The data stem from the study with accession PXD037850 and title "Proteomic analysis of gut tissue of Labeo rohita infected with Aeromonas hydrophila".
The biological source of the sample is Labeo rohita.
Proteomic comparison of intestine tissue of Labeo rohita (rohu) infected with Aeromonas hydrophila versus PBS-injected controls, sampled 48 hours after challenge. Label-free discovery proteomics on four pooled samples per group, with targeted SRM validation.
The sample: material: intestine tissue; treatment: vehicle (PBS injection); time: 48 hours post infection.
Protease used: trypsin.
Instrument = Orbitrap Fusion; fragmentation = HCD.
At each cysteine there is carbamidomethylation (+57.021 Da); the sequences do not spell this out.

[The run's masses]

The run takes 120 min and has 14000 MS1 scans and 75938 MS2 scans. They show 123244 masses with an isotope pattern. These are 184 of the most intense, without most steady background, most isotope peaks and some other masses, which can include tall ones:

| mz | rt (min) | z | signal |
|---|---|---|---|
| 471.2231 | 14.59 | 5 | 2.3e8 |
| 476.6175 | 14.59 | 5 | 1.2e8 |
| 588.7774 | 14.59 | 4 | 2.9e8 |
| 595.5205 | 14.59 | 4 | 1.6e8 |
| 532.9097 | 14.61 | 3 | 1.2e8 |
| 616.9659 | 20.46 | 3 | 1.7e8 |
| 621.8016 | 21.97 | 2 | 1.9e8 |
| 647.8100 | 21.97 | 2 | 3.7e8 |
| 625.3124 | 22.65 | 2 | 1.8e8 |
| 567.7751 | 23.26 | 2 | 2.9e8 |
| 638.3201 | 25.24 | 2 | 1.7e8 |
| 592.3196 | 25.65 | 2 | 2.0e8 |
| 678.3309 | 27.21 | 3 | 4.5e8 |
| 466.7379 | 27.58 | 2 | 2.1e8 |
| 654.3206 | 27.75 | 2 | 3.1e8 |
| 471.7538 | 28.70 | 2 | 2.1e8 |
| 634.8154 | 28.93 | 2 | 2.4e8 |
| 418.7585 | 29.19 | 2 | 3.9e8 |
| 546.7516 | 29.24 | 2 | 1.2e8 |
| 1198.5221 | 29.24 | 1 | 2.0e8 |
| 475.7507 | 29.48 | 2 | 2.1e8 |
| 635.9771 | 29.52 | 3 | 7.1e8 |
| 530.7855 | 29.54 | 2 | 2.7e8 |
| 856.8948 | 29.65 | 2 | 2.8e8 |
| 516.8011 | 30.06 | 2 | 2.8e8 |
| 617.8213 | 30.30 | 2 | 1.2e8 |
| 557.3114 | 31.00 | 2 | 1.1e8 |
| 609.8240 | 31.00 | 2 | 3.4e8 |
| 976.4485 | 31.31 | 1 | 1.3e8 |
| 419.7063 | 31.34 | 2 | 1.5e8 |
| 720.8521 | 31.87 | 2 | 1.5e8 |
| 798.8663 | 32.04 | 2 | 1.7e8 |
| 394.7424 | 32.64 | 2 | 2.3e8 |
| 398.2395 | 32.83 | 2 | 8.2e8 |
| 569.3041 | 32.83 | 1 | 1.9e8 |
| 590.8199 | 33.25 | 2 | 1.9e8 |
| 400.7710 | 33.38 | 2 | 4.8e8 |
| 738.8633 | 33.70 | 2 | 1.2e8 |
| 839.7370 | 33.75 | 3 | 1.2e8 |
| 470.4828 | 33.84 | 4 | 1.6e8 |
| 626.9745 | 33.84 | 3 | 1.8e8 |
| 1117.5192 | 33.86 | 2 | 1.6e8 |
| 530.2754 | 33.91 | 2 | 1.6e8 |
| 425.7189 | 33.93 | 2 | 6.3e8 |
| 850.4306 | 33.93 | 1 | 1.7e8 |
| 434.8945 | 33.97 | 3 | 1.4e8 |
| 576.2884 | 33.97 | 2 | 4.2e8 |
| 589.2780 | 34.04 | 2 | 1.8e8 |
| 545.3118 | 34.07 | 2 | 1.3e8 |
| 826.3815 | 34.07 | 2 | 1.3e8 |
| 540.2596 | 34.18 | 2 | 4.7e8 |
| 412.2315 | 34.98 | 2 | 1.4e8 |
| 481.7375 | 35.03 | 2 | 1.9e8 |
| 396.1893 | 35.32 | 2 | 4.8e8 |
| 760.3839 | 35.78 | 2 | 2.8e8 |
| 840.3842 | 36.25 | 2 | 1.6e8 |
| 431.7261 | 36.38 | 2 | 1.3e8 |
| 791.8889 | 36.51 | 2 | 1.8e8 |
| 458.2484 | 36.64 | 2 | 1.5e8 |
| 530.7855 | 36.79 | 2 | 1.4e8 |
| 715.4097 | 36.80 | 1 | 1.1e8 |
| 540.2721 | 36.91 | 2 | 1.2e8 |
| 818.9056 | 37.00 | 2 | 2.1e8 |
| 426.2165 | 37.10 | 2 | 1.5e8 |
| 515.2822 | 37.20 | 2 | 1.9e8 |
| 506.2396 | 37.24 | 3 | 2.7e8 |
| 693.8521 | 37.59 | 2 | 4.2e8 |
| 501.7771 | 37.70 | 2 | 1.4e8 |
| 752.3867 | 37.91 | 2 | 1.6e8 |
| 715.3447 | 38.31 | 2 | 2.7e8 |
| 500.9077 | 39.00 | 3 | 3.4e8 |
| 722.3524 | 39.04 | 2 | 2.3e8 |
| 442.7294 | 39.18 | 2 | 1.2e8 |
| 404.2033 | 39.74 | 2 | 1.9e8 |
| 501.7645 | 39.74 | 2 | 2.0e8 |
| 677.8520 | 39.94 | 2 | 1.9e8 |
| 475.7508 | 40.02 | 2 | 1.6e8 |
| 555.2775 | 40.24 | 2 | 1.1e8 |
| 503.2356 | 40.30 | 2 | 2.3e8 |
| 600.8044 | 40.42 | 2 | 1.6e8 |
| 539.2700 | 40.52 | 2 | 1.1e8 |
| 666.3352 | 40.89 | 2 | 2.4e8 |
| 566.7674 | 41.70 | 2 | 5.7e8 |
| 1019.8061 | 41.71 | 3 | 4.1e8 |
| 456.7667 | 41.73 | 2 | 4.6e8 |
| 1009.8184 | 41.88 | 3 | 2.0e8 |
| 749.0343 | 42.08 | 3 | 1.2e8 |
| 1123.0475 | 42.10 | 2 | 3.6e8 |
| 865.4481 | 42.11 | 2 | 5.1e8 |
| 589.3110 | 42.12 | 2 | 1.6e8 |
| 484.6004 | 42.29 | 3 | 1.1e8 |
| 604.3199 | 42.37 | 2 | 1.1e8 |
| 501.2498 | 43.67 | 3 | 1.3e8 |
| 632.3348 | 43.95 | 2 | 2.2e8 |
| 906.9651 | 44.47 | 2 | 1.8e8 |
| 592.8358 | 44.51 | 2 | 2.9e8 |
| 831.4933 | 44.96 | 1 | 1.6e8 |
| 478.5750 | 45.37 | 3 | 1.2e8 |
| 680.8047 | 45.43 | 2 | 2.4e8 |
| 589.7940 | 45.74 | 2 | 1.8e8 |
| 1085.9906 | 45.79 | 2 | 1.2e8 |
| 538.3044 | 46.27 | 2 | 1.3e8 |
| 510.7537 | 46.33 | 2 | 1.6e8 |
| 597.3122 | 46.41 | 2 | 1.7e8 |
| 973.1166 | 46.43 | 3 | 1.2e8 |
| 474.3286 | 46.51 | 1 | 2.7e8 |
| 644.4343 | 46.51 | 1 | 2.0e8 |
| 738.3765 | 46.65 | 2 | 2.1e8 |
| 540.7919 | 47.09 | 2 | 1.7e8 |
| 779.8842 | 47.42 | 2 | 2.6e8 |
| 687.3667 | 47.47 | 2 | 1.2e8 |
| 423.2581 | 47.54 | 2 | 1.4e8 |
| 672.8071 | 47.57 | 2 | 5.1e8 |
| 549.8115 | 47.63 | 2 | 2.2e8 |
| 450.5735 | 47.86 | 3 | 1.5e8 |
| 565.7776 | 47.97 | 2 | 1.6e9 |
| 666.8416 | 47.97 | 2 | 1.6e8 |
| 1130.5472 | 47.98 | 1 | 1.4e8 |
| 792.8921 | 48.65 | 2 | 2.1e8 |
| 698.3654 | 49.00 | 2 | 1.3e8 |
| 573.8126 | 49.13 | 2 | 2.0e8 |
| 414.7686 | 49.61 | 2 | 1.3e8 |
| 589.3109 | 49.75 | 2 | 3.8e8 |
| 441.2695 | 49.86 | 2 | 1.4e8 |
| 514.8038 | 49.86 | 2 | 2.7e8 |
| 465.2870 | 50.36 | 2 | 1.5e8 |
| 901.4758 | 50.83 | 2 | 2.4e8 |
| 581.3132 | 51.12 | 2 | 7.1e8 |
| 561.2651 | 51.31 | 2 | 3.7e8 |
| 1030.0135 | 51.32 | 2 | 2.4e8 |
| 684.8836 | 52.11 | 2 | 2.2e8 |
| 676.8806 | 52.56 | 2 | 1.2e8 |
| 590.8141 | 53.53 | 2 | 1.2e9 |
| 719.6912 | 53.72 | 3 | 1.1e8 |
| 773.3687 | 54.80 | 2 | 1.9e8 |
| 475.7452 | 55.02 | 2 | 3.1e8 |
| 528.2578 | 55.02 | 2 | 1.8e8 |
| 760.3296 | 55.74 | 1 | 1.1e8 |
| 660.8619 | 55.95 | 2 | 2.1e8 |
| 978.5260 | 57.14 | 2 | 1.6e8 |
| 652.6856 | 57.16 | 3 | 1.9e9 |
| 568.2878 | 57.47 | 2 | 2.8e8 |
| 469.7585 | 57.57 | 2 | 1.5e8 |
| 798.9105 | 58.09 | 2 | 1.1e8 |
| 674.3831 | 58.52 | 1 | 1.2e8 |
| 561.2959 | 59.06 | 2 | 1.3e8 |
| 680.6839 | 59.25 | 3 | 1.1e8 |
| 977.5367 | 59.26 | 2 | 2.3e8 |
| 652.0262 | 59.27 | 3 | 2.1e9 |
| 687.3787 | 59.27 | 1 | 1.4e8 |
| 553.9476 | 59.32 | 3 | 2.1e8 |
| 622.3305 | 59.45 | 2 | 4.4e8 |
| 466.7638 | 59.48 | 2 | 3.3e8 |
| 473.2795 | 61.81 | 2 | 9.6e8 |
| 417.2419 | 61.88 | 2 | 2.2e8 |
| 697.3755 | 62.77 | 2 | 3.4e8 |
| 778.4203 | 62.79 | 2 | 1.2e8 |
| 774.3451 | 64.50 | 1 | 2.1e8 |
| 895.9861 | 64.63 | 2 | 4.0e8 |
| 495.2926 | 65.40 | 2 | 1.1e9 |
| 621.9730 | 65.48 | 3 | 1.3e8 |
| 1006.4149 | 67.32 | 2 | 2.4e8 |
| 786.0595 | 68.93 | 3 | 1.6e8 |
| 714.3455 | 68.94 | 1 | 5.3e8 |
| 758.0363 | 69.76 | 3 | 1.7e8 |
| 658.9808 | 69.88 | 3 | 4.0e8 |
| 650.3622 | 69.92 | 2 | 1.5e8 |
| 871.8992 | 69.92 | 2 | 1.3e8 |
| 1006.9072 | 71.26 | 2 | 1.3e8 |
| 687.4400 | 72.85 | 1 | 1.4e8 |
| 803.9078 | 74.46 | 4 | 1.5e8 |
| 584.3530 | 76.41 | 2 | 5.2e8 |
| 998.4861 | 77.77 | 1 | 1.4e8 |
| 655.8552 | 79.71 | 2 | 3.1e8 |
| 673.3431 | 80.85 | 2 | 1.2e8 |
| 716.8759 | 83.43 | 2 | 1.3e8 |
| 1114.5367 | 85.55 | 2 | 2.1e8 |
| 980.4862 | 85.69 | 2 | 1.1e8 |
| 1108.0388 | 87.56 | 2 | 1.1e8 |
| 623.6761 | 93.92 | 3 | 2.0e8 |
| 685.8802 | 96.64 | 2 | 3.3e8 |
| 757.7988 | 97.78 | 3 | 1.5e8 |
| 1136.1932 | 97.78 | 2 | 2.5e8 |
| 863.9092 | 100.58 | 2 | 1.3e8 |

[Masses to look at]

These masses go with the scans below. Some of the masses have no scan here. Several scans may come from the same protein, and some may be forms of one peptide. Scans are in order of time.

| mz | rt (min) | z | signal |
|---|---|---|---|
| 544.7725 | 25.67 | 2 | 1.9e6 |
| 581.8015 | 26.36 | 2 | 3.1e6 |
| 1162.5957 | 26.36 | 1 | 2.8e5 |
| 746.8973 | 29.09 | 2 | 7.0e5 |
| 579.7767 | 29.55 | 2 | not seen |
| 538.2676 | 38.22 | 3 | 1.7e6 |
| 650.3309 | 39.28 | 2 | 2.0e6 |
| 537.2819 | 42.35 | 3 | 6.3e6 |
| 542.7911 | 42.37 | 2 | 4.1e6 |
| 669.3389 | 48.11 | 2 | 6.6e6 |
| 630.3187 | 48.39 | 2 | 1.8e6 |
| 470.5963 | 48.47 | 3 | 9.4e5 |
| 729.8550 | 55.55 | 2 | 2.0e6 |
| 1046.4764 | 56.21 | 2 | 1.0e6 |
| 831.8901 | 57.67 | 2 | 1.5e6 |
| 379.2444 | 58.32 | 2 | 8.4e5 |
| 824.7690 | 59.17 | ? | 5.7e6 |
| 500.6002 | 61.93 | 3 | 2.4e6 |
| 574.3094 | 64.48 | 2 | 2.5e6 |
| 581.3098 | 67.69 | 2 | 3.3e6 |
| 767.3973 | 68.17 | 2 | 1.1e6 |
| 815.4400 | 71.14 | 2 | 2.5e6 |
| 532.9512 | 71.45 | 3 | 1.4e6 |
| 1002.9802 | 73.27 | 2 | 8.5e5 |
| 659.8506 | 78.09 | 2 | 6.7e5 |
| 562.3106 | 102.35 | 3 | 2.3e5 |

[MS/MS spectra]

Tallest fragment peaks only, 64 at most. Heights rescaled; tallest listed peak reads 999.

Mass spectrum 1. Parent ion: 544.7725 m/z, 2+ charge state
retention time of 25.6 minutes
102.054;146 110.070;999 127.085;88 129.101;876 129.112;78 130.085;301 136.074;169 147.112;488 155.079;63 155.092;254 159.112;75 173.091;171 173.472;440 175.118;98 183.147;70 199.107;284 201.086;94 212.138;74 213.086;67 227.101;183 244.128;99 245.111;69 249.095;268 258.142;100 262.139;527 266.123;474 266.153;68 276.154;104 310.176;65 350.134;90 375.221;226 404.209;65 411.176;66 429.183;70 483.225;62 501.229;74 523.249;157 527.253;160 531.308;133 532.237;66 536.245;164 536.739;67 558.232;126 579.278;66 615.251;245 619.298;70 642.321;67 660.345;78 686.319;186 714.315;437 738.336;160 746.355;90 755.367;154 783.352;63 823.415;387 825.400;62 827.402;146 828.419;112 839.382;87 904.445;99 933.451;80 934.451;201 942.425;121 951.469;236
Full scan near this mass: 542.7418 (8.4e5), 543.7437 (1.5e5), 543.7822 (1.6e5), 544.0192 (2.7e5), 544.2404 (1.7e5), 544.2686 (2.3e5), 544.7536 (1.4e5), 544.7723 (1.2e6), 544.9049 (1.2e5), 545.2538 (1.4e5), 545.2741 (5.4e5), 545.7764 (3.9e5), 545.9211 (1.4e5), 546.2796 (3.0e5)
Interpreted peaks:
147.112: y(1)
262.139: y(2)
375.221: y(3)
531.308: y(5)
660.345: y(6)
823.415: y(7)
951.469: y(8)
266.123: b(2)
429.183: b(3)
558.232: b(4)
615.251: b(5)
714.315: b(6)
827.402: b(7)
942.425: b(8)
129.101: y(1)-H2O
130.085: y(1)-NH3
244.128: y(2)-H2O
245.111: y(2)-NH3
933.451: y(8)-H2O
934.451: y(8)-NH3
249.095: b(2)-NH3
411.176: b(3)-H2O
686.319: a(6)
536.245: parent-NH3++
350.134: int. YEG
102.054: Imm-E
110.070: Imm-H
136.074: Imm-Y
Interpretation: HQYEGVIDK, probability 99%
Protein: Type I cytoskeletal 13-like protein (ROHU_009621, A0A498LNF1)

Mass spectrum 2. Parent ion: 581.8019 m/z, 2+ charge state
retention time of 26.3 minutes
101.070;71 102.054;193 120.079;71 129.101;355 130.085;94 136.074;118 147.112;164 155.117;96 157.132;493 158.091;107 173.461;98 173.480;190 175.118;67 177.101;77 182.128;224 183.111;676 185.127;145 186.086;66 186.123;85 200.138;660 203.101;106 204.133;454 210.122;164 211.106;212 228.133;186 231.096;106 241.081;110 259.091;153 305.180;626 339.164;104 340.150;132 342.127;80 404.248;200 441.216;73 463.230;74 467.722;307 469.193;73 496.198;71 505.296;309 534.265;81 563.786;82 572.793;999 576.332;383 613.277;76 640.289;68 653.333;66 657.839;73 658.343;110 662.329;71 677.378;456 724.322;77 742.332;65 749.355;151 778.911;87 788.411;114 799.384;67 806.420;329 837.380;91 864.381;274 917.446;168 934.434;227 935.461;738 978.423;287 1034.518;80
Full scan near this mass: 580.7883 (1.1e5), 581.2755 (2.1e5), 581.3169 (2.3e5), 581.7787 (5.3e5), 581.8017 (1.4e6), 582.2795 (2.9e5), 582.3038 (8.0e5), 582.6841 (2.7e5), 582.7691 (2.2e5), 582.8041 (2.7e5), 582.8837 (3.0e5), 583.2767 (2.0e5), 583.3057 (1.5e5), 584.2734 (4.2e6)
Interpreted peaks:
147.112: y(1)
204.133: y(2)
305.180: y(3)
404.248: y(4)
505.296: y(5)
576.332: y(6)
677.378: y(7)
806.420: y(8)
935.461: y(9)
228.133: b(2)
129.101: y(1)-H2O
130.085: y(1)-NH3
186.123: y(2)-H2O
788.411: y(8)-H2O
917.446: y(9)-H2O
210.122: b(2)-H2O
211.106: b(2)-NH3
339.164: b(3)-H2O
340.150: b(3)-NH3
469.193: b(4)-NH3
640.289: b(6)-H2O
101.070: a(1)
200.138: a(2)
572.793: parent-H2O++
203.101: int. ET-CO
231.096: int. ET
241.081: int. EE-H2O
259.091: int. EE
102.054: Imm-E
Interpretation: QVEETATVTGK, probability 99%
Protein: Lamina-associated polypeptide 2, isoforms beta/delta/epsilon/gamma (H4Q32_018760, A0ABQ8LFC1)

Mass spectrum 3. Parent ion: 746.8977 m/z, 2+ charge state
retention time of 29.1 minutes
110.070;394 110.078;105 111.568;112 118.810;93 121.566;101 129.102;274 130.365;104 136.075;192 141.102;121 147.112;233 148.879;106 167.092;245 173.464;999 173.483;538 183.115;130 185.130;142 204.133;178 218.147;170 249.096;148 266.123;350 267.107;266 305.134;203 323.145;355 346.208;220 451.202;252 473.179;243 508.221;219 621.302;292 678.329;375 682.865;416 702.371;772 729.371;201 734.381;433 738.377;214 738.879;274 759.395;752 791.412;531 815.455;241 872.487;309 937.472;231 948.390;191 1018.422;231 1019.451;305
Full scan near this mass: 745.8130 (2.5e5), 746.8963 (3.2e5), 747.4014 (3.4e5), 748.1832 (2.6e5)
Interpreted peaks: none
Interpretation: unknown

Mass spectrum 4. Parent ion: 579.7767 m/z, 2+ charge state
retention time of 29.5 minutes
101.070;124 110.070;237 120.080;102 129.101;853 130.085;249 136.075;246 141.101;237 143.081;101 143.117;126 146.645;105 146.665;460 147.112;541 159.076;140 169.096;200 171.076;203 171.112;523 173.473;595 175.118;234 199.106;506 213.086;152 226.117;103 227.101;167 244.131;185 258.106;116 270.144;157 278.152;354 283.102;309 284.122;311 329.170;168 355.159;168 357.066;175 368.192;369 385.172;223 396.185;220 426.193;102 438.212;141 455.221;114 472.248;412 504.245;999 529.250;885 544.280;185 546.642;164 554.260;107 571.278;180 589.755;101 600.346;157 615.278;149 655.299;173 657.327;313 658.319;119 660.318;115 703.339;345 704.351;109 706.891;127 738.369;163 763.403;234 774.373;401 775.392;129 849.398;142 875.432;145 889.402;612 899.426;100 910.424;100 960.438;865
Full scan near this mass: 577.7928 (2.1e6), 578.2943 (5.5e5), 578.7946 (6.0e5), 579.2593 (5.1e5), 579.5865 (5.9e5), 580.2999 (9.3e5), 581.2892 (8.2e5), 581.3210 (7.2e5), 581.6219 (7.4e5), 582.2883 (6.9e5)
Interpreted peaks:
147.112: y(1)
278.152: y(2)
504.245: y(4)
703.339: y(6)
774.373: y(7)
889.402: y(8)
960.438: y(9)
529.250: y(10)++
199.106: b(2)
270.144: b(3)
385.172: b(4)
655.299: b(7)
129.101: y(1)-H2O
130.085: y(1)-NH3
615.278: y(5)-NH3
171.112: a(2)
141.101: int. PA-CO
143.081: int. AA
169.096: int. PA
226.117: int. QP
227.101: int. PE
258.106: int. ADA
284.122: int. PAD
355.159: int. QPE
368.192: int. AAQP
426.193: int. AQPE
101.070: Imm-Q
Interpretation: TPADAAQPEMK, probability 99%
Protein: EMILIN-1 (H4Q32_010834, A0ABQ8LU59)

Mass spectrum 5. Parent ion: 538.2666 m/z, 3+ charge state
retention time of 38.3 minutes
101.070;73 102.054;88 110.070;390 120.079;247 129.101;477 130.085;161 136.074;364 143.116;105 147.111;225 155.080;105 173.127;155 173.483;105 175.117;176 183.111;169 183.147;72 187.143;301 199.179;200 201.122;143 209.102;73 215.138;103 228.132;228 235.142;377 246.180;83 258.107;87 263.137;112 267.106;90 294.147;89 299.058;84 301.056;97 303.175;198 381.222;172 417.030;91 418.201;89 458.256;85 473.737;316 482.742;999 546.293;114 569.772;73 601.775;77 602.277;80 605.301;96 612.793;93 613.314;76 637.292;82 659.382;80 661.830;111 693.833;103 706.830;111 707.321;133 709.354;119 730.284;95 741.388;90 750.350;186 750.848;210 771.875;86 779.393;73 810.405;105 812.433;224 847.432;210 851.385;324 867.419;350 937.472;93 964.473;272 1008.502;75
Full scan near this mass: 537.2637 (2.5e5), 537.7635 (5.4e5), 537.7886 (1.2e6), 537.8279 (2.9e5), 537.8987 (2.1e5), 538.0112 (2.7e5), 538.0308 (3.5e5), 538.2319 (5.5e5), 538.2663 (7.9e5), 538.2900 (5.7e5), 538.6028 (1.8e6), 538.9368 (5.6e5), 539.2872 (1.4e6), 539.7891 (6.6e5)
Interpreted peaks:
175.117: y(1)
418.201: y(3)
659.382: y(5)
937.472: y(7)
1008.502: y(8)
612.793: y(10)++
706.830: y(12)++
750.350: y(13)++
201.122: b(2)
183.111: b(2)-H2O
173.127: a(2)
101.070: Imm-Q
102.054: Imm-E
136.074: Imm-Y
750.848: y(13)++ 13C
Interpretation: ISSTSEAYDKLQDR, probability 98%
Protein: EMILIN-1 (H4Q32_010834, A0ABQ8LU59)

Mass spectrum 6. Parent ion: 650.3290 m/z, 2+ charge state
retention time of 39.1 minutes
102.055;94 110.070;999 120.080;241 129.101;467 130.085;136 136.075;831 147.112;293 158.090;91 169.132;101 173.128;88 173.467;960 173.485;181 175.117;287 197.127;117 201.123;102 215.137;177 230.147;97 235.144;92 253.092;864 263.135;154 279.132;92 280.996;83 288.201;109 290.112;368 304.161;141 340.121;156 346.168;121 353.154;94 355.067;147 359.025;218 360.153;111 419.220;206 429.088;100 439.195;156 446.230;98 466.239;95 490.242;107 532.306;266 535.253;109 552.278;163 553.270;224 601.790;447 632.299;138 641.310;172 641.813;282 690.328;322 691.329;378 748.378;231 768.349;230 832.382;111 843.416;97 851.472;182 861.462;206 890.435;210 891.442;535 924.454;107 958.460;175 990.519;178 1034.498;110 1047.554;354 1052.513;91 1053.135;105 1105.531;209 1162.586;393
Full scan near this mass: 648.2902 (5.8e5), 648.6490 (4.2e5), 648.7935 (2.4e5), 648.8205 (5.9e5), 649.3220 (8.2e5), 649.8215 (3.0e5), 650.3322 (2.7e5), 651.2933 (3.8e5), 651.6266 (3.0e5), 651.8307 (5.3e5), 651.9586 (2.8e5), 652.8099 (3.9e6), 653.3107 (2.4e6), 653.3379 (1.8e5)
Interpreted peaks:
147.112: y(1)
419.220: y(4)
532.306: y(5)
748.378: y(7)
861.462: y(8)
1047.554: y(10)
1162.586: y(11)
253.092: b(2)
340.121: b(3)
439.195: b(4)
552.278: b(5)
768.349: b(7)
129.101: y(1)-H2O
130.085: y(1)-NH3
230.147: y(2)-H2O
1034.498: b(10)-H2O
641.310: parent-H2O++
641.813: parent-NH3++
110.070: Imm-H
Interpretation: HDSVITDLGNTK, probability 99%
Protein: EMILIN-1 (H4Q32_010834, A0ABQ8LU59)

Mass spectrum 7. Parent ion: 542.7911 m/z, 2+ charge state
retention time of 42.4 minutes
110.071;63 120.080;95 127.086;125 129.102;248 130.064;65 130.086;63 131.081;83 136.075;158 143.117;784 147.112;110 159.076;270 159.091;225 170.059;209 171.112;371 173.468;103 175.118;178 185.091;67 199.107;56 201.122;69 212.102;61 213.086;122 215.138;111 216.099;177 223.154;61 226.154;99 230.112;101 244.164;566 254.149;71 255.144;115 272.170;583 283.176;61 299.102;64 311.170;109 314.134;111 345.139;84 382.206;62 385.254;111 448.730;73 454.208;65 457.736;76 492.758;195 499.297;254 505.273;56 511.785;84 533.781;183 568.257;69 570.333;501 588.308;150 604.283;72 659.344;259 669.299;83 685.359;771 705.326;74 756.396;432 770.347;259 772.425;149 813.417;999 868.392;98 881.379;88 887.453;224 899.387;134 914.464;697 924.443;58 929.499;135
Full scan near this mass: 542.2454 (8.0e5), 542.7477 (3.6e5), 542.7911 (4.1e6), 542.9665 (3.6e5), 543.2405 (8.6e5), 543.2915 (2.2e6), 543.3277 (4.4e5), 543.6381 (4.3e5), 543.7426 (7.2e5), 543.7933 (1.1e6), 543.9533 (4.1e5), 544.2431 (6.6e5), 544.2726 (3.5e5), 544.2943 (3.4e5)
Interpreted peaks:
175.118: y(1)
272.170: y(2)
385.254: y(3)
499.297: y(4)
570.333: y(5)
685.359: y(6)
756.396: y(7)
914.464: y(9)
457.736: y(9)++
171.112: b(2)
255.144: y(2)-NH3
448.730: y(9)-H2O++
505.273: y(10)-H2O++
254.149: b(3)-H2O
311.170: b(4)-H2O
382.206: b(5)-H2O
143.117: a(2)
244.164: a(3)
533.781: parent-H2O++
131.081: int. TG-CO
159.076: int. TG
212.102: int. TGA-H2O
215.138: int. LT
230.112: int. TGA
345.139: int. TGAD
Interpretation: GLTGADANIPR, probability 99%
Protein: EMILIN-1 (H4Q32_010834, A0ABQ8LU59)
Probably co-isolated: TPDLAEQVGR (2+, m/z 543.28): b(2) 199.107, b(3) 314.134, y(5) 588.308, y(6) 659.344, y(7) 772.425, y(8) 887.453

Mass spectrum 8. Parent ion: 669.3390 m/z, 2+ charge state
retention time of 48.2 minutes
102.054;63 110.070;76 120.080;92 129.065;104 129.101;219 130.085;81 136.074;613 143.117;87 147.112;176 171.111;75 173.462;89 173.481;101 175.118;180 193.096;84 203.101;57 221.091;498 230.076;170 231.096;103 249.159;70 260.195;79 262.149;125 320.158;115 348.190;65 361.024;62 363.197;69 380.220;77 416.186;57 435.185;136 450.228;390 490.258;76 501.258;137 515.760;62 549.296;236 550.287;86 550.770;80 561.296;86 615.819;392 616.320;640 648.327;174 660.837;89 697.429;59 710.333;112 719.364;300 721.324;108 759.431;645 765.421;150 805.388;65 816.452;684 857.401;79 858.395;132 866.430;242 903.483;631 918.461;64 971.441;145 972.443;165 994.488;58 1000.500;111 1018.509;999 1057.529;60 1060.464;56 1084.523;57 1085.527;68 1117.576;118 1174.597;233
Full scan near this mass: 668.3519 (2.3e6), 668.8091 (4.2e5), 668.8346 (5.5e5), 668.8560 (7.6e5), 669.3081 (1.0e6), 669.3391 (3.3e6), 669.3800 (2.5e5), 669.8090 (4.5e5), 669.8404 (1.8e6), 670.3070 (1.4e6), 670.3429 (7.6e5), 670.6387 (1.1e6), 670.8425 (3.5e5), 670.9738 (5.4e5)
Interpreted peaks:
175.118: y(1)
363.197: y(3)
450.228: y(4)
549.296: y(5)
759.431: y(7)
380.220: y(7)++
816.452: y(8)
903.483: y(9)
1018.509: y(10)
1117.576: y(11)
1174.597: y(12)
221.091: b(2)
320.158: b(3)
435.185: b(4)
1000.500: y(10)-H2O
550.287: y(11)-H2O++
193.096: a(2)
136.074: Imm-Y
Interpretation: YGVDSGPIVSSTR, probability 99%
Protein: Lamina-associated polypeptide 2, isoforms beta/delta/epsilon/gamma (H4Q32_018760, A0ABQ8LFC1)
Probably co-isolated: DNNQFASASLDR (2+, m/z 669.31): b(2) 230.076, y(4) 490.258, y(5) 561.296, y(6) 648.327, y(7) 719.364, y(8) 866.430, y(9) 994.488

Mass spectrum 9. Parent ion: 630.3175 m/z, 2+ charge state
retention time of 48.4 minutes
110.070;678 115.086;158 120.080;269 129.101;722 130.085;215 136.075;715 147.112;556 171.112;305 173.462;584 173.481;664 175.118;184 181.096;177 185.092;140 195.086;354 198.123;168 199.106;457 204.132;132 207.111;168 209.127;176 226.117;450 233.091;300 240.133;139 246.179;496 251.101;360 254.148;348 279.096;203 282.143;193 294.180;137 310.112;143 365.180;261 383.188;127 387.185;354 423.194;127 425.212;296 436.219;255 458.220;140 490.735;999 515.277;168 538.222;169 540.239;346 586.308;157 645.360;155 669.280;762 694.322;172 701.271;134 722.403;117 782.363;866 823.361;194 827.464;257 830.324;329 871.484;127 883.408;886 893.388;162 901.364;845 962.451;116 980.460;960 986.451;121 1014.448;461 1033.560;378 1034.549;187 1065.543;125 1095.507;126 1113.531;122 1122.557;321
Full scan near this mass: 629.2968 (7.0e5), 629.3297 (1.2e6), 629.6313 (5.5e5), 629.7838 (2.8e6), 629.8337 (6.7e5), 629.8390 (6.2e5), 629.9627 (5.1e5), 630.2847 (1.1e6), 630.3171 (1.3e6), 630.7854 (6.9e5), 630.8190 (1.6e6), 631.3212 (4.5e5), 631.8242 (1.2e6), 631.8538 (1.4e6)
Interpreted peaks:
147.112: y(1)
246.179: y(2)
722.403: y(6)
1065.543: y(9)
1122.557: y(10)
195.086: b(2)
310.112: b(3)
423.194: b(4)
538.222: b(5)
830.324: b(7)
901.364: b(8)
1014.448: b(9)
129.101: y(1)-H2O
130.085: y(1)-NH3
1095.507: b(10)-H2O
986.451: a(9)
110.070: Imm-H
136.075: Imm-Y
Interpretation: HGDIDYEAIVK, probability 99%
Protein: 26S proteasome regulatory subunit 10B (H4Q32_014533, A0ABQ8LM96)

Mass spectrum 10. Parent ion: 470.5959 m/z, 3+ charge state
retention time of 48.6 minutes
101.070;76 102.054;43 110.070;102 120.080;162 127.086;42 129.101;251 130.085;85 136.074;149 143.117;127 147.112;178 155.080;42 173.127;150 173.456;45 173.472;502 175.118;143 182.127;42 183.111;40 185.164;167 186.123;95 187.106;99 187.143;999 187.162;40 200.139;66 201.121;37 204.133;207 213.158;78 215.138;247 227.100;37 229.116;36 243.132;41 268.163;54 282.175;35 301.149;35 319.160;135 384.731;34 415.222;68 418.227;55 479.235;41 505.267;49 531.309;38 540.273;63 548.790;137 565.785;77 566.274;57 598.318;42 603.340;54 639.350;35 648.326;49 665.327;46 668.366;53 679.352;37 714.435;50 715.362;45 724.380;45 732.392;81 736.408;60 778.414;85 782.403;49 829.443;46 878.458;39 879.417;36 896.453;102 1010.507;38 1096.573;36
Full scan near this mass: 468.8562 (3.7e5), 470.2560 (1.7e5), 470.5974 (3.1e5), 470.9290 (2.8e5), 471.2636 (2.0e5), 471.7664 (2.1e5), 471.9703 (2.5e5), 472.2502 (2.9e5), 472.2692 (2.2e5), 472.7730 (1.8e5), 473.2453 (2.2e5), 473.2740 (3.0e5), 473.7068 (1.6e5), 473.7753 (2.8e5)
Interpreted peaks:
147.112: y(1)
204.133: y(2)
319.160: y(3)
418.227: y(4)
531.309: y(5)
668.366: y(6)
782.403: y(7)
896.453: y(8)
505.267: y(9)++
1096.573: y(10)
548.790: y(10)++
598.318: y(11)++
215.138: b(2)
129.101: y(1)-H2O
130.085: y(1)-NH3
186.123: y(2)-H2O
187.106: y(2)-NH3
301.149: y(3)-H2O
879.417: y(8)-NH3
540.273: y(10)-NH3++
187.143: a(2)
173.127: int. SI-CO
183.111: int. SI-H2O
185.164: int. LV-CO
201.121: int. SI
213.158: int. LV
479.235: int. INNH
110.070: Imm-H
Interpretation: TLVSINNHLVN(deam)GK, probability 99%
Protein: EMILIN-1 (H4Q32_010834, A0ABQ8LU59)

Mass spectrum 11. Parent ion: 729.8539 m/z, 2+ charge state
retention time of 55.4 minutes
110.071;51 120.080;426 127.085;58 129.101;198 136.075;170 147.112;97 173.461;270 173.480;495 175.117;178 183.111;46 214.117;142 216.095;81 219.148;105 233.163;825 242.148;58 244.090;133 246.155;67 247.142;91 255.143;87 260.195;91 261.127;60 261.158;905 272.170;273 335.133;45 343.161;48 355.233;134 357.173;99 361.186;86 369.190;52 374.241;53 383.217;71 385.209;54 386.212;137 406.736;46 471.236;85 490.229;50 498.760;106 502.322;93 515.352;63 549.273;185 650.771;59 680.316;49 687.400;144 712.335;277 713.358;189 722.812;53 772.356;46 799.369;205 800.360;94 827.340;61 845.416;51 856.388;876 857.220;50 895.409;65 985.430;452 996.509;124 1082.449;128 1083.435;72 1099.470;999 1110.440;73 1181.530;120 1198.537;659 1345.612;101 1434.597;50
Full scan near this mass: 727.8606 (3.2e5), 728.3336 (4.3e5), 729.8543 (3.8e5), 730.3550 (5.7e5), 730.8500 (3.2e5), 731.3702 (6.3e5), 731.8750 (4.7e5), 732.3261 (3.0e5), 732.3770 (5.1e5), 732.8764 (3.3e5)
Interpreted peaks:
175.117: y(1)
272.170: y(2)
386.212: y(3)
549.273: y(4)
712.335: y(5)
799.369: y(6)
856.388: y(7)
985.430: y(8)
1099.470: y(9)
1198.537: y(10)
1345.612: y(11)
261.158: b(2)
255.143: y(2)-NH3
369.190: y(3)-NH3
1082.449: y(9)-NH3
233.163: a(2)
214.117: int. VN
216.095: int. NE-CO
219.148: int. FV-CO
244.090: int. NE
247.142: int. FV
343.161: int. VNE
361.186: int. FVN
490.229: int. FVNE
120.080: Imm-F
136.075: Imm-Y
Interpretation: IFVNEGSYYNPR, probability 99%
Protein: EMILIN-1 (H4Q32_010834, A0ABQ8LU59)

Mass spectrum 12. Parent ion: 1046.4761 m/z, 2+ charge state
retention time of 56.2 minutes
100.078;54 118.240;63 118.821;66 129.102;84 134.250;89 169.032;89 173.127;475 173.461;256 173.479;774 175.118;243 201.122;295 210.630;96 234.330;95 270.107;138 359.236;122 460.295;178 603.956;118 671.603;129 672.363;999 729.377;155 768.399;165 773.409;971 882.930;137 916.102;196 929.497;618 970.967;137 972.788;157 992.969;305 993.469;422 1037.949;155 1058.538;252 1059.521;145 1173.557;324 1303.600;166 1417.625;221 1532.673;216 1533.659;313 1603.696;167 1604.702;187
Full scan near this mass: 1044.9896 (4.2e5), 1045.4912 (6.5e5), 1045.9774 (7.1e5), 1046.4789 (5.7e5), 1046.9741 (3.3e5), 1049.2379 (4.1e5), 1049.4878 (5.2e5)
Interpreted peaks: none
Interpretation: unidentified

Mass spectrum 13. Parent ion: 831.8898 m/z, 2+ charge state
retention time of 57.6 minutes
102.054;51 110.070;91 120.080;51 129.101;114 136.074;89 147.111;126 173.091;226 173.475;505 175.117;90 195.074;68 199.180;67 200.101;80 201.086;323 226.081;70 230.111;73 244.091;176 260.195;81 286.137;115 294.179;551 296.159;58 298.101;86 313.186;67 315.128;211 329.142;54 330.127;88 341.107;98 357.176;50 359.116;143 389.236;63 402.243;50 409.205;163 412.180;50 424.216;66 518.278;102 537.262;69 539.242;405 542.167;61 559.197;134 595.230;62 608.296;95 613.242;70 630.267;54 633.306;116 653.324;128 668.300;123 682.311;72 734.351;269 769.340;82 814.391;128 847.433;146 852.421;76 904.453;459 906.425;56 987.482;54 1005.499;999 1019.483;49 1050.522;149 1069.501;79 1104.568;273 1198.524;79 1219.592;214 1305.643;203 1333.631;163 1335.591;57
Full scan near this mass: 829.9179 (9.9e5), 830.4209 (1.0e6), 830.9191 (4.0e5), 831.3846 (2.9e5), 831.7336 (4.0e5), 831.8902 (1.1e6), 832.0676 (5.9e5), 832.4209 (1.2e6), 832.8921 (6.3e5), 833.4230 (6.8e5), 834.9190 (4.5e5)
Interpreted peaks:
147.111: y(1)
260.195: y(2)
389.236: y(3)
518.278: y(4)
633.306: y(5)
734.351: y(6)
847.433: y(7)
424.216: y(7)++
904.453: y(8)
1005.499: y(9)
1104.568: y(10)
1219.592: y(11)
1333.631: y(12)
201.086: b(2)
330.127: b(3)
559.197: b(5)
129.101: y(1)-H2O
987.482: y(9)-H2O
542.167: b(5)-NH3
173.091: a(2)
226.081: int. EN-H2O
244.091: int. EN
329.142: int. NDV
341.107: int. END-H2O
359.116: int. END
102.054: Imm-E
Interpretation: AEENDVTGLTDEELK, probability 99%
Protein: Lamina-associated polypeptide 2, isoforms beta/delta/epsilon/gamma (H4Q32_018760, A0ABQ8LFC1)

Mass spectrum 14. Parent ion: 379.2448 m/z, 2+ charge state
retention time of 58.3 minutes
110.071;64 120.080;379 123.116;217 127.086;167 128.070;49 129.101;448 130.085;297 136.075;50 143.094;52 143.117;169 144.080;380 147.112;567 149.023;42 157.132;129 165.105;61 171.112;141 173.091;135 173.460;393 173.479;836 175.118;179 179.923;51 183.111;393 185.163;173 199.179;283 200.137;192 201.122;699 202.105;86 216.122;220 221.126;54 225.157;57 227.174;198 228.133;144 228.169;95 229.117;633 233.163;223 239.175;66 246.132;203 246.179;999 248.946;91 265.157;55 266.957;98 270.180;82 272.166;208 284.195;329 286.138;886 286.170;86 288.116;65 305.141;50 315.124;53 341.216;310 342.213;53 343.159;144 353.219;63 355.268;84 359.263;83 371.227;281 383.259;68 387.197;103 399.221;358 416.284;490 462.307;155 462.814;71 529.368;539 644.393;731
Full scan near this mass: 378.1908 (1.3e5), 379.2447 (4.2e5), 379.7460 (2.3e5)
Interpreted peaks:
147.112: y(1)
246.179: y(2)
359.263: y(3)
416.284: y(4)
529.368: y(5)
644.393: y(6)
229.117: b(2)
399.221: b(4)
129.101: y(1)-H2O
130.085: y(1)-NH3
228.169: y(2)-H2O
201.122: a(2)
371.227: a(4)
270.180: int. GIV
284.195: int. LGI
286.138: int. DLG
Interpretation: LDLGIVK, probability 45% / LDIGLVK, probability 45%
Protein: EMILIN-1 (H4Q32_010834, A0ABQ8LU59)

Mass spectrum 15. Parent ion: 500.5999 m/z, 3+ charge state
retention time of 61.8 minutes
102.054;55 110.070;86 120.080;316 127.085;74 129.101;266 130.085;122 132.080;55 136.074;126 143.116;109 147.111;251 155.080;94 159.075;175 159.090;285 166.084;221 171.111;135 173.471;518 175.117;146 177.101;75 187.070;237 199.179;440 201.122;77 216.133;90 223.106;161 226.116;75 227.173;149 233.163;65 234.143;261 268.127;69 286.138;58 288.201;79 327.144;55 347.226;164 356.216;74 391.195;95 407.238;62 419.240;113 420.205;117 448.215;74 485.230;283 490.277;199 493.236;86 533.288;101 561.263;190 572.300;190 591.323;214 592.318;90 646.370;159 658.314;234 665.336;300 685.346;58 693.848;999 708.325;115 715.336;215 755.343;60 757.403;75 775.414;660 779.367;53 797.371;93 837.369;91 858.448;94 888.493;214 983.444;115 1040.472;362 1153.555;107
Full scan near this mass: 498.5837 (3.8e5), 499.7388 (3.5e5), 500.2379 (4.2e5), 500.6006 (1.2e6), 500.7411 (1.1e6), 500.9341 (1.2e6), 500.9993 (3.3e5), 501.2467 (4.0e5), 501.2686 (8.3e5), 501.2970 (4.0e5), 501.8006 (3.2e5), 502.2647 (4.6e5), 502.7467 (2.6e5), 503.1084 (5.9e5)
Interpreted peaks:
147.111: y(1)
234.143: y(2)
347.226: y(3)
858.448: y(8)
572.300: y(10)++
665.336: y(11)++
693.848: y(12)++
171.111: b(2)
1153.555: b(10)
129.101: y(1)-H2O
130.085: y(1)-NH3
216.133: y(2)-H2O
143.116: a(2)
286.138: int. LGD
102.054: Imm-E
159.090: Imm-W
Interpretation: LGWERPELGDLSK, probability 99%
Protein: NADH dehydrogenase [ubiquinone] 1 alpha subcomplex subunit 8 (H4Q32_022584, A0ABQ8MAV1)

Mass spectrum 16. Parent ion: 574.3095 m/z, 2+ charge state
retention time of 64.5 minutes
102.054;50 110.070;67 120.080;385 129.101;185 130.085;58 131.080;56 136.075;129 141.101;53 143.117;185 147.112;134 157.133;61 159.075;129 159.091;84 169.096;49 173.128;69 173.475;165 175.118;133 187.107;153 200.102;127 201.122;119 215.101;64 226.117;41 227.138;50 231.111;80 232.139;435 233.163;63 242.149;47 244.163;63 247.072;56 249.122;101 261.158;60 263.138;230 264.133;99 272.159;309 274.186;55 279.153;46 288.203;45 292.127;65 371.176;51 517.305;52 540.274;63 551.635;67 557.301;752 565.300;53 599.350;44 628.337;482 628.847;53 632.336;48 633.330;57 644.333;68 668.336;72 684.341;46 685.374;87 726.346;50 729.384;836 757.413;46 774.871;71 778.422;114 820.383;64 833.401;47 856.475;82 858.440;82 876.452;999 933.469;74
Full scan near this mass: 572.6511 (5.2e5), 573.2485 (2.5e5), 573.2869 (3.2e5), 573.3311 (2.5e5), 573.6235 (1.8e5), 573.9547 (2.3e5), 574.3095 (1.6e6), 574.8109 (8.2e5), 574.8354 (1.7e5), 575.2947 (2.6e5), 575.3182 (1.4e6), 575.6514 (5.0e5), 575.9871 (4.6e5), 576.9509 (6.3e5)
Interpreted peaks:
175.118: y(1)
232.139: y(2)
557.301: y(5)
279.153: y(5)++
628.337: y(6)
729.384: y(7)
876.452: y(8)
159.075: b(2)
272.159: b(3)
540.274: y(5)-NH3
858.440: y(8)-H2O
131.080: a(2)
244.163: a(3)
565.300: parent-H2O++
141.101: int. AP-CO
169.096: int. AP
231.111: int. FT-H2O
233.163: int. IF-CO
249.122: int. FT
261.158: int. IF
120.080: Imm-F
Interpretation: TGIFTAPLDGR, probability 99%
Protein: EMILIN-1 (H4Q32_010834, A0ABQ8LU59)

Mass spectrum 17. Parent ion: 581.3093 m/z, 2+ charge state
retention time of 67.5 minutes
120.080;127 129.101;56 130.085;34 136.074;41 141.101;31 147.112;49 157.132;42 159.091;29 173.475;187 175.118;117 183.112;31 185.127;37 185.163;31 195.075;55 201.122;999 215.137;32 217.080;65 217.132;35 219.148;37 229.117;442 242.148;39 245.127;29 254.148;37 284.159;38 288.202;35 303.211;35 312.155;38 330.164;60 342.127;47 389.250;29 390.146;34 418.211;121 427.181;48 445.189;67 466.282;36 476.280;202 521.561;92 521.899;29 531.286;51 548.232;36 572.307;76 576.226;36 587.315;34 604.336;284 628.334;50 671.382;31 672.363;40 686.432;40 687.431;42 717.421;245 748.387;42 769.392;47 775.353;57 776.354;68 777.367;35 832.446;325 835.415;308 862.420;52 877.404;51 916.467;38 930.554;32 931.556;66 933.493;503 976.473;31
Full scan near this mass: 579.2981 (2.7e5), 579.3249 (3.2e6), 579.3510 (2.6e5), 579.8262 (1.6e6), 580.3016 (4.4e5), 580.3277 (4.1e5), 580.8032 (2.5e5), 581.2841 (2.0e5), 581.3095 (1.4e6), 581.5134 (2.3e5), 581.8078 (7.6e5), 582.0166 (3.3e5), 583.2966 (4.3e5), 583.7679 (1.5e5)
Interpreted peaks:
175.118: y(1)
288.202: y(2)
389.250: y(3)
476.280: y(4)
604.336: y(5)
717.421: y(6)
832.446: y(7)
933.493: y(8)
229.117: b(2)
330.164: b(3)
445.189: b(4)
587.315: y(5)-NH3
916.467: y(8)-NH3
312.155: b(3)-H2O
427.181: b(4)-H2O
201.122: a(2)
215.137: int. LT
217.080: int. TD
242.148: int. LQ
Interpretation: DLTDLQSTLR, probability 99%
Protein: EMILIN-1 (H4Q32_010834, A0ABQ8LU59)

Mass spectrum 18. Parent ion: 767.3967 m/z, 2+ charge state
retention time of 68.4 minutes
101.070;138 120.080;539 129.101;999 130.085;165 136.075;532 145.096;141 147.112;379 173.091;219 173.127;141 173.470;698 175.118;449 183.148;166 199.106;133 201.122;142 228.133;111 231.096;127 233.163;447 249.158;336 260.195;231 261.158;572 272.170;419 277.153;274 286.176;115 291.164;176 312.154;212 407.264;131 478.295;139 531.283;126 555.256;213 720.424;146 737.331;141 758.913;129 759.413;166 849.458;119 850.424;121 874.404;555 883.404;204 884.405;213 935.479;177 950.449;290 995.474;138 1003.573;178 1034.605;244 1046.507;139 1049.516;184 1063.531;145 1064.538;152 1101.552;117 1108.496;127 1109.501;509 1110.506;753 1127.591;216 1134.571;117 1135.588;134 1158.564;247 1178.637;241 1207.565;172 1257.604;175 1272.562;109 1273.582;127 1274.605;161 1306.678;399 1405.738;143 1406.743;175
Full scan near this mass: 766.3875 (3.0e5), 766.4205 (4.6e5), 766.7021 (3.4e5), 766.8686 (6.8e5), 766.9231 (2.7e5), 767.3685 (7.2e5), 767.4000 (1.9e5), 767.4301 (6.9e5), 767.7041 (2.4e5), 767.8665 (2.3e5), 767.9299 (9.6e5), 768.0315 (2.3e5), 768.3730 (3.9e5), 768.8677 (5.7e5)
Interpreted peaks:
147.112: y(1)
291.164: y(3)
935.479: y(9)
1063.531: y(10)
1134.571: y(11)
173.091: b(2)
286.176: b(3)
129.101: y(1)-H2O
130.085: y(1)-NH3
1046.507: y(10)-NH3
145.096: a(2)
101.070: Imm-Q
1064.538: y(10) 13C
Interpretation: TALNAQTDLMALSGK, probability 90%
Protein: Isoleucine--tRNA cytoplasmic (ROHU_016586, A0A498NJC2)
Probably co-isolated: KVESLQEEIAFLK (2+, m/z 767.43): y(2) 260.195, y(3) 407.264, y(4) 478.295, y(6) 720.424, b(10) 1127.591, y(11) 1306.678, y(12) 1405.738

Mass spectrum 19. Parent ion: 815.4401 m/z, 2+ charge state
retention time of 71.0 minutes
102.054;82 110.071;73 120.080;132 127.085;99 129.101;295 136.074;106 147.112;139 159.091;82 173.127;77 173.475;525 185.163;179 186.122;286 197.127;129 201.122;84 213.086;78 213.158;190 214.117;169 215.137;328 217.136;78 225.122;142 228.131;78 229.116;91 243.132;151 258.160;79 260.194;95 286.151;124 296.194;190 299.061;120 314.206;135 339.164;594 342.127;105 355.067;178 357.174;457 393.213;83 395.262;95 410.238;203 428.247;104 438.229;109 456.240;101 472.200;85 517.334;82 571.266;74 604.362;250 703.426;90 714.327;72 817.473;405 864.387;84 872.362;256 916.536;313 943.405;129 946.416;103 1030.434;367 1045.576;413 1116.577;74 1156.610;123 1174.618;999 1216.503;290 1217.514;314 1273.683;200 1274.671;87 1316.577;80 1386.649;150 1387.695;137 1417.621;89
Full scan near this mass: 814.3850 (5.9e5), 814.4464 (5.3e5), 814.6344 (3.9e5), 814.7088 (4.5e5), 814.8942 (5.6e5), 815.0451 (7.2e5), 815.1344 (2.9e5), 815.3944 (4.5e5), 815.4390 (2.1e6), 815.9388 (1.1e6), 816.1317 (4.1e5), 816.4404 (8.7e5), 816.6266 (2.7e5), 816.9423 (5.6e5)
Interpreted peaks:
147.112: y(1)
260.194: y(2)
517.334: y(5)
604.362: y(6)
703.426: y(7)
817.473: y(8)
916.536: y(9)
1045.576: y(10)
1174.618: y(11)
1273.683: y(12)
243.132: b(2)
357.174: b(3)
456.240: b(4)
714.327: b(6)
129.101: y(1)-H2O
1156.610: y(11)-H2O
225.122: b(2)-H2O
339.164: b(3)-H2O
438.229: b(4)-H2O
102.054: a(1)
215.137: a(2)
428.247: a(4)
185.163: int. VL-CO
186.122: int. NV-CO
201.122: int. VE-CO
213.158: int. VL
214.117: int. NV
228.131: int. LN
229.116: int. VE
472.200: int. NVEE
Interpretation: ELNVEEVNVSSAVLK, probability 99%
Protein: NADH dehydrogenase [ubiquinone] 1 alpha subcomplex subunit 8 (H4Q32_022584, A0ABQ8MAV1)

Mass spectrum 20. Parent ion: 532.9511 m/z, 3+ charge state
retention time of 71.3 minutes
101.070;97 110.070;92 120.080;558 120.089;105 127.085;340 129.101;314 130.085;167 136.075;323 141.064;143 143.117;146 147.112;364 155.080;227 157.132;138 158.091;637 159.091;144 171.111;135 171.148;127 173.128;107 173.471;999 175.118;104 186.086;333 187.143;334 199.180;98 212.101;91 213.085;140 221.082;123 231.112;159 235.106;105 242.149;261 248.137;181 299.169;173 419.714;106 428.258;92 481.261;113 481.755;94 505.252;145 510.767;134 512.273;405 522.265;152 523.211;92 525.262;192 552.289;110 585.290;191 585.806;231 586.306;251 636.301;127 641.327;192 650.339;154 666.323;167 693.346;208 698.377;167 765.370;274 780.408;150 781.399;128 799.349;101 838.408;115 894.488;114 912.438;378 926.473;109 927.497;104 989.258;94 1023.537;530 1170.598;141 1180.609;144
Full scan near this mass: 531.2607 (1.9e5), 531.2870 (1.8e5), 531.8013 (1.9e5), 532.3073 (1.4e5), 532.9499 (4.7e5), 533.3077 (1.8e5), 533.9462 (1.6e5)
Interpreted peaks:
147.112: y(1)
585.290: y(5)
698.377: y(6)
1023.537: y(9)
512.273: y(9)++
1170.598: y(10)
585.806: y(10)++
186.086: b(2)
299.169: b(3)
129.101: y(1)-H2O
130.085: y(1)-NH3
641.327: y(11)-NH3++
158.091: a(2)
101.070: Imm-Q
110.070: Imm-H
120.080: Imm-F
586.306: y(10)++ 13C
Interpretation: NALQFPDLLHETAK, probability 99%
Protein: Isoleucine--tRNA cytoplasmic (ROHU_016586, A0A498NJC2)

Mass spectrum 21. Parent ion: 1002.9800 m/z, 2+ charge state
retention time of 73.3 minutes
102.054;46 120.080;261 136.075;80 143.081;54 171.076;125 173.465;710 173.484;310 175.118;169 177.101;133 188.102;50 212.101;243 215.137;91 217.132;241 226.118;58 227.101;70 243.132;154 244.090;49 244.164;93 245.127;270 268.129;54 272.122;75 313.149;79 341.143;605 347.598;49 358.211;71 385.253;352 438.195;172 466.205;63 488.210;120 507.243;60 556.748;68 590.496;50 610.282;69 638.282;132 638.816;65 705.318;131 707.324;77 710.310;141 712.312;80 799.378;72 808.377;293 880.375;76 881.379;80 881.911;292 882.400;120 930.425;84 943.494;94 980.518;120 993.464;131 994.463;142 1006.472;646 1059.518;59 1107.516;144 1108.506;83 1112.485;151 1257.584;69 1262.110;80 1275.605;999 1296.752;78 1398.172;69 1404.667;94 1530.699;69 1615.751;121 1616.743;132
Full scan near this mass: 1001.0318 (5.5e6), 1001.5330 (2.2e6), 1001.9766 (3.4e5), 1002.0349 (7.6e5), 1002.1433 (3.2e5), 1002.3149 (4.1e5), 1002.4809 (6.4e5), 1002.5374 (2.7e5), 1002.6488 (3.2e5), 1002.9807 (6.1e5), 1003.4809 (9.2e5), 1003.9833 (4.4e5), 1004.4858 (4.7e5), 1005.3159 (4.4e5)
Interpreted peaks:
175.118: y(1)
507.243: y(4)
638.282: y(5)
808.377: y(7)
1006.472: y(9)
1107.516: y(10)
1275.605: y(12)
1404.667: y(13)
1615.751: y(15)
881.911: y(16)++
243.132: b(2)
1257.584: y(12)-H2O
799.378: y(15)-H2O++
712.312: b(6)-H2O
102.054: a(1)
215.137: a(2)
994.463: parent-NH3++
341.143: int. PNE
358.211: int. IFP
438.195: int. PNEP
488.210: int. FPNE
610.282: int. PNEPAT
120.080: Imm-F
1616.743: y(15) 13C
Interpretation: EIFPNEPATPTGIMATCR, probability 99%
Protein: Lamina-associated polypeptide 2, isoforms beta/delta/epsilon/gamma (H4Q32_018760, A0ABQ8LFC1)

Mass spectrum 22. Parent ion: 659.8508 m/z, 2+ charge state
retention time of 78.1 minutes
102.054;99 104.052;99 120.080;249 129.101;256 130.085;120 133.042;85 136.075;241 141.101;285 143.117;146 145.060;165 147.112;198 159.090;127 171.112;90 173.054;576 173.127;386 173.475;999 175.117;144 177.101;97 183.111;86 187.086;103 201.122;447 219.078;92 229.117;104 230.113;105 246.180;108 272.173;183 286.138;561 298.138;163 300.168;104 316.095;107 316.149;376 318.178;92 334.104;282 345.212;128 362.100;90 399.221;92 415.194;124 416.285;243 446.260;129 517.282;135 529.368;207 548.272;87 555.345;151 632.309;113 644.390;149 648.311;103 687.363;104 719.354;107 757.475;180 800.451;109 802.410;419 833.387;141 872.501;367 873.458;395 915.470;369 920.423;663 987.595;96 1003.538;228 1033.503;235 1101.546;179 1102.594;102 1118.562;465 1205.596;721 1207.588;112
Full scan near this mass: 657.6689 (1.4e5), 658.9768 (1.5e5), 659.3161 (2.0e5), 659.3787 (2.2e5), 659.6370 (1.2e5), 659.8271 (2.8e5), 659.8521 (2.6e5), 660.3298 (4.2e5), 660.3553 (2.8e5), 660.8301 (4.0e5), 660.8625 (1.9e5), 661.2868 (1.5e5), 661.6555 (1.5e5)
Interpreted peaks:
147.112: y(1)
246.180: y(2)
416.285: y(4)
529.368: y(5)
644.390: y(6)
757.475: y(7)
872.501: y(8)
1003.538: y(9)
1118.562: y(10)
1205.596: y(11)
201.122: b(2)
316.149: b(3)
129.101: y(1)-H2O
130.085: y(1)-NH3
1101.546: y(10)-NH3
183.111: b(2)-H2O
298.138: b(3)-H2O
173.127: a(2)
286.138: int. DIG
316.095: int. SDM-H2O
334.104: int. SDM
362.100: int. DMD
399.221: int. LDIG
104.052: Imm-M
Interpretation: ISDMDLDIGLVK, probability 99%
Protein: EMILIN-1 (H4Q32_010834, A0ABQ8LU59)

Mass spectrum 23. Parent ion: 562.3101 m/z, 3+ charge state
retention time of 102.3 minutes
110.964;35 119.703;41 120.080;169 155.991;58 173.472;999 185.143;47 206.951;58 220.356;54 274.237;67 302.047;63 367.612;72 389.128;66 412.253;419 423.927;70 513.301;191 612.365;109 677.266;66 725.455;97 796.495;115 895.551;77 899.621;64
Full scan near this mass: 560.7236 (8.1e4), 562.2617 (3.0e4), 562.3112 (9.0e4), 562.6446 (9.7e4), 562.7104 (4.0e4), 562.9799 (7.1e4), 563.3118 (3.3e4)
Interpreted peaks: none
Interpretation: unidentified

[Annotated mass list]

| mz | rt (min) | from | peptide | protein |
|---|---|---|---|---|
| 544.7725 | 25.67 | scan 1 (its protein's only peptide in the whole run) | HQYEGVIDK | Type I cytoskeletal 13-like protein (A0A498LNF1) (rests on one peptide) |
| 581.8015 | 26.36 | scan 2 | QVEETATVTGK | Lamina-associated polypeptide 2, isoforms beta/delta/epsilon/gamma (A0ABQ8LFC1) |
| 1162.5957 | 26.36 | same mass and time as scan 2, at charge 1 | QVEETATVTGK | Lamina-associated polypeptide 2, isoforms beta/delta/epsilon/gamma (A0ABQ8LFC1) |
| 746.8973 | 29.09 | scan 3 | not assigned | - |
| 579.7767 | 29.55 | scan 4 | TPADAAQPEMK | EMILIN-1 (A0ABQ8LU59) |
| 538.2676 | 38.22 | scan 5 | ISSTSEAYDKLQDR | EMILIN-1 (A0ABQ8LU59) |
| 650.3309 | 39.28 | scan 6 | HDSVITDLGNTK | EMILIN-1 (A0ABQ8LU59) |
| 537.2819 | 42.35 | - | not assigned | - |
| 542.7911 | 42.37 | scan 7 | GLTGADANIPR | EMILIN-1 (A0ABQ8LU59) |
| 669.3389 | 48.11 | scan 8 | YGVDSGPIVSSTR | Lamina-associated polypeptide 2, isoforms beta/delta/epsilon/gamma (A0ABQ8LFC1) |
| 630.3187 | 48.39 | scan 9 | HGDIDYEAIVK | 26S proteasome regulatory subunit 10B (A0ABQ8LM96) |
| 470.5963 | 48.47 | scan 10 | TLVSINNHLVN(deam)GK | EMILIN-1 (A0ABQ8LU59) |
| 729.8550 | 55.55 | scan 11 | IFVNEGSYYNPR | EMILIN-1 (A0ABQ8LU59) |
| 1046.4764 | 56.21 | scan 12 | not assigned | - |
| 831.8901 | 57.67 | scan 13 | AEENDVTGLTDEELK | Lamina-associated polypeptide 2, isoforms beta/delta/epsilon/gamma (A0ABQ8LFC1) |
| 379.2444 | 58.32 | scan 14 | LDLGIVK (I or L uncertain) | EMILIN-1 (A0ABQ8LU59) |
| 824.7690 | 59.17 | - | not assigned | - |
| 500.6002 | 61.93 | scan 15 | LGWERPELGDLSK | NADH dehydrogenase [ubiquinone] 1 alpha subcomplex subunit 8 (A0ABQ8MAV1) |
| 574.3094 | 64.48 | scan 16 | TGIFTAPLDGR | EMILIN-1 (A0ABQ8LU59) |
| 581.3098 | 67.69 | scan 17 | DLTDLQSTLR | EMILIN-1 (A0ABQ8LU59) |
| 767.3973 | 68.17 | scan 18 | TALNAQTDLMALSGK | Isoleucine--tRNA cytoplasmic (A0A498NJC2) |
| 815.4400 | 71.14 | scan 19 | ELNVEEVNVSSAVLK | NADH dehydrogenase [ubiquinone] 1 alpha subcomplex subunit 8 (A0ABQ8MAV1) |
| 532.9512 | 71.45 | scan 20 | NALQFPDLLHETAK | Isoleucine--tRNA cytoplasmic (A0A498NJC2) |
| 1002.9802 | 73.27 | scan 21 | EIFPNEPATPTGIMATCR | Lamina-associated polypeptide 2, isoforms beta/delta/epsilon/gamma (A0ABQ8LFC1) |
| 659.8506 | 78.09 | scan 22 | ISDMDLDIGLVK | EMILIN-1 (A0ABQ8LU59) |
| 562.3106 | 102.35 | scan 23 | not assigned | - |

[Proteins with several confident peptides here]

- Scans 2, 8, 13 and 21: 4 peptides of Lamina-associated polypeptide 2, isoforms beta/delta/epsilon/gamma (H4Q32_018760, A0ABQ8LFC1). These scans cover residues 91-105, 111-123, 215-225 and 236-253 of its 365 residues.
- Scans 4, 5, 6, 7, 10, 11, 14, 16, 17 and 22: 10 peptides of EMILIN-1 (H4Q32_010834, A0ABQ8LU59). These scans cover residues 139-148, 168-178, 201-213, 318-331, 417-428, 679-690, 841-851 and 873-895 of its 994 residues.
- Scans 15 and 19: 2 peptides of NADH dehydrogenase [ubiquinone] 1 alpha subcomplex subunit 8 (H4Q32_022584, A0ABQ8MAV1). These scans cover residues 12-26 and 108-120 of its 421 residues.
- Scans 18 and 20: 2 peptides of Isoleucine--tRNA cytoplasmic (ROHU_016586, A0A498NJC2). These scans cover residues 218-232 and 285-298 of its 463 residues.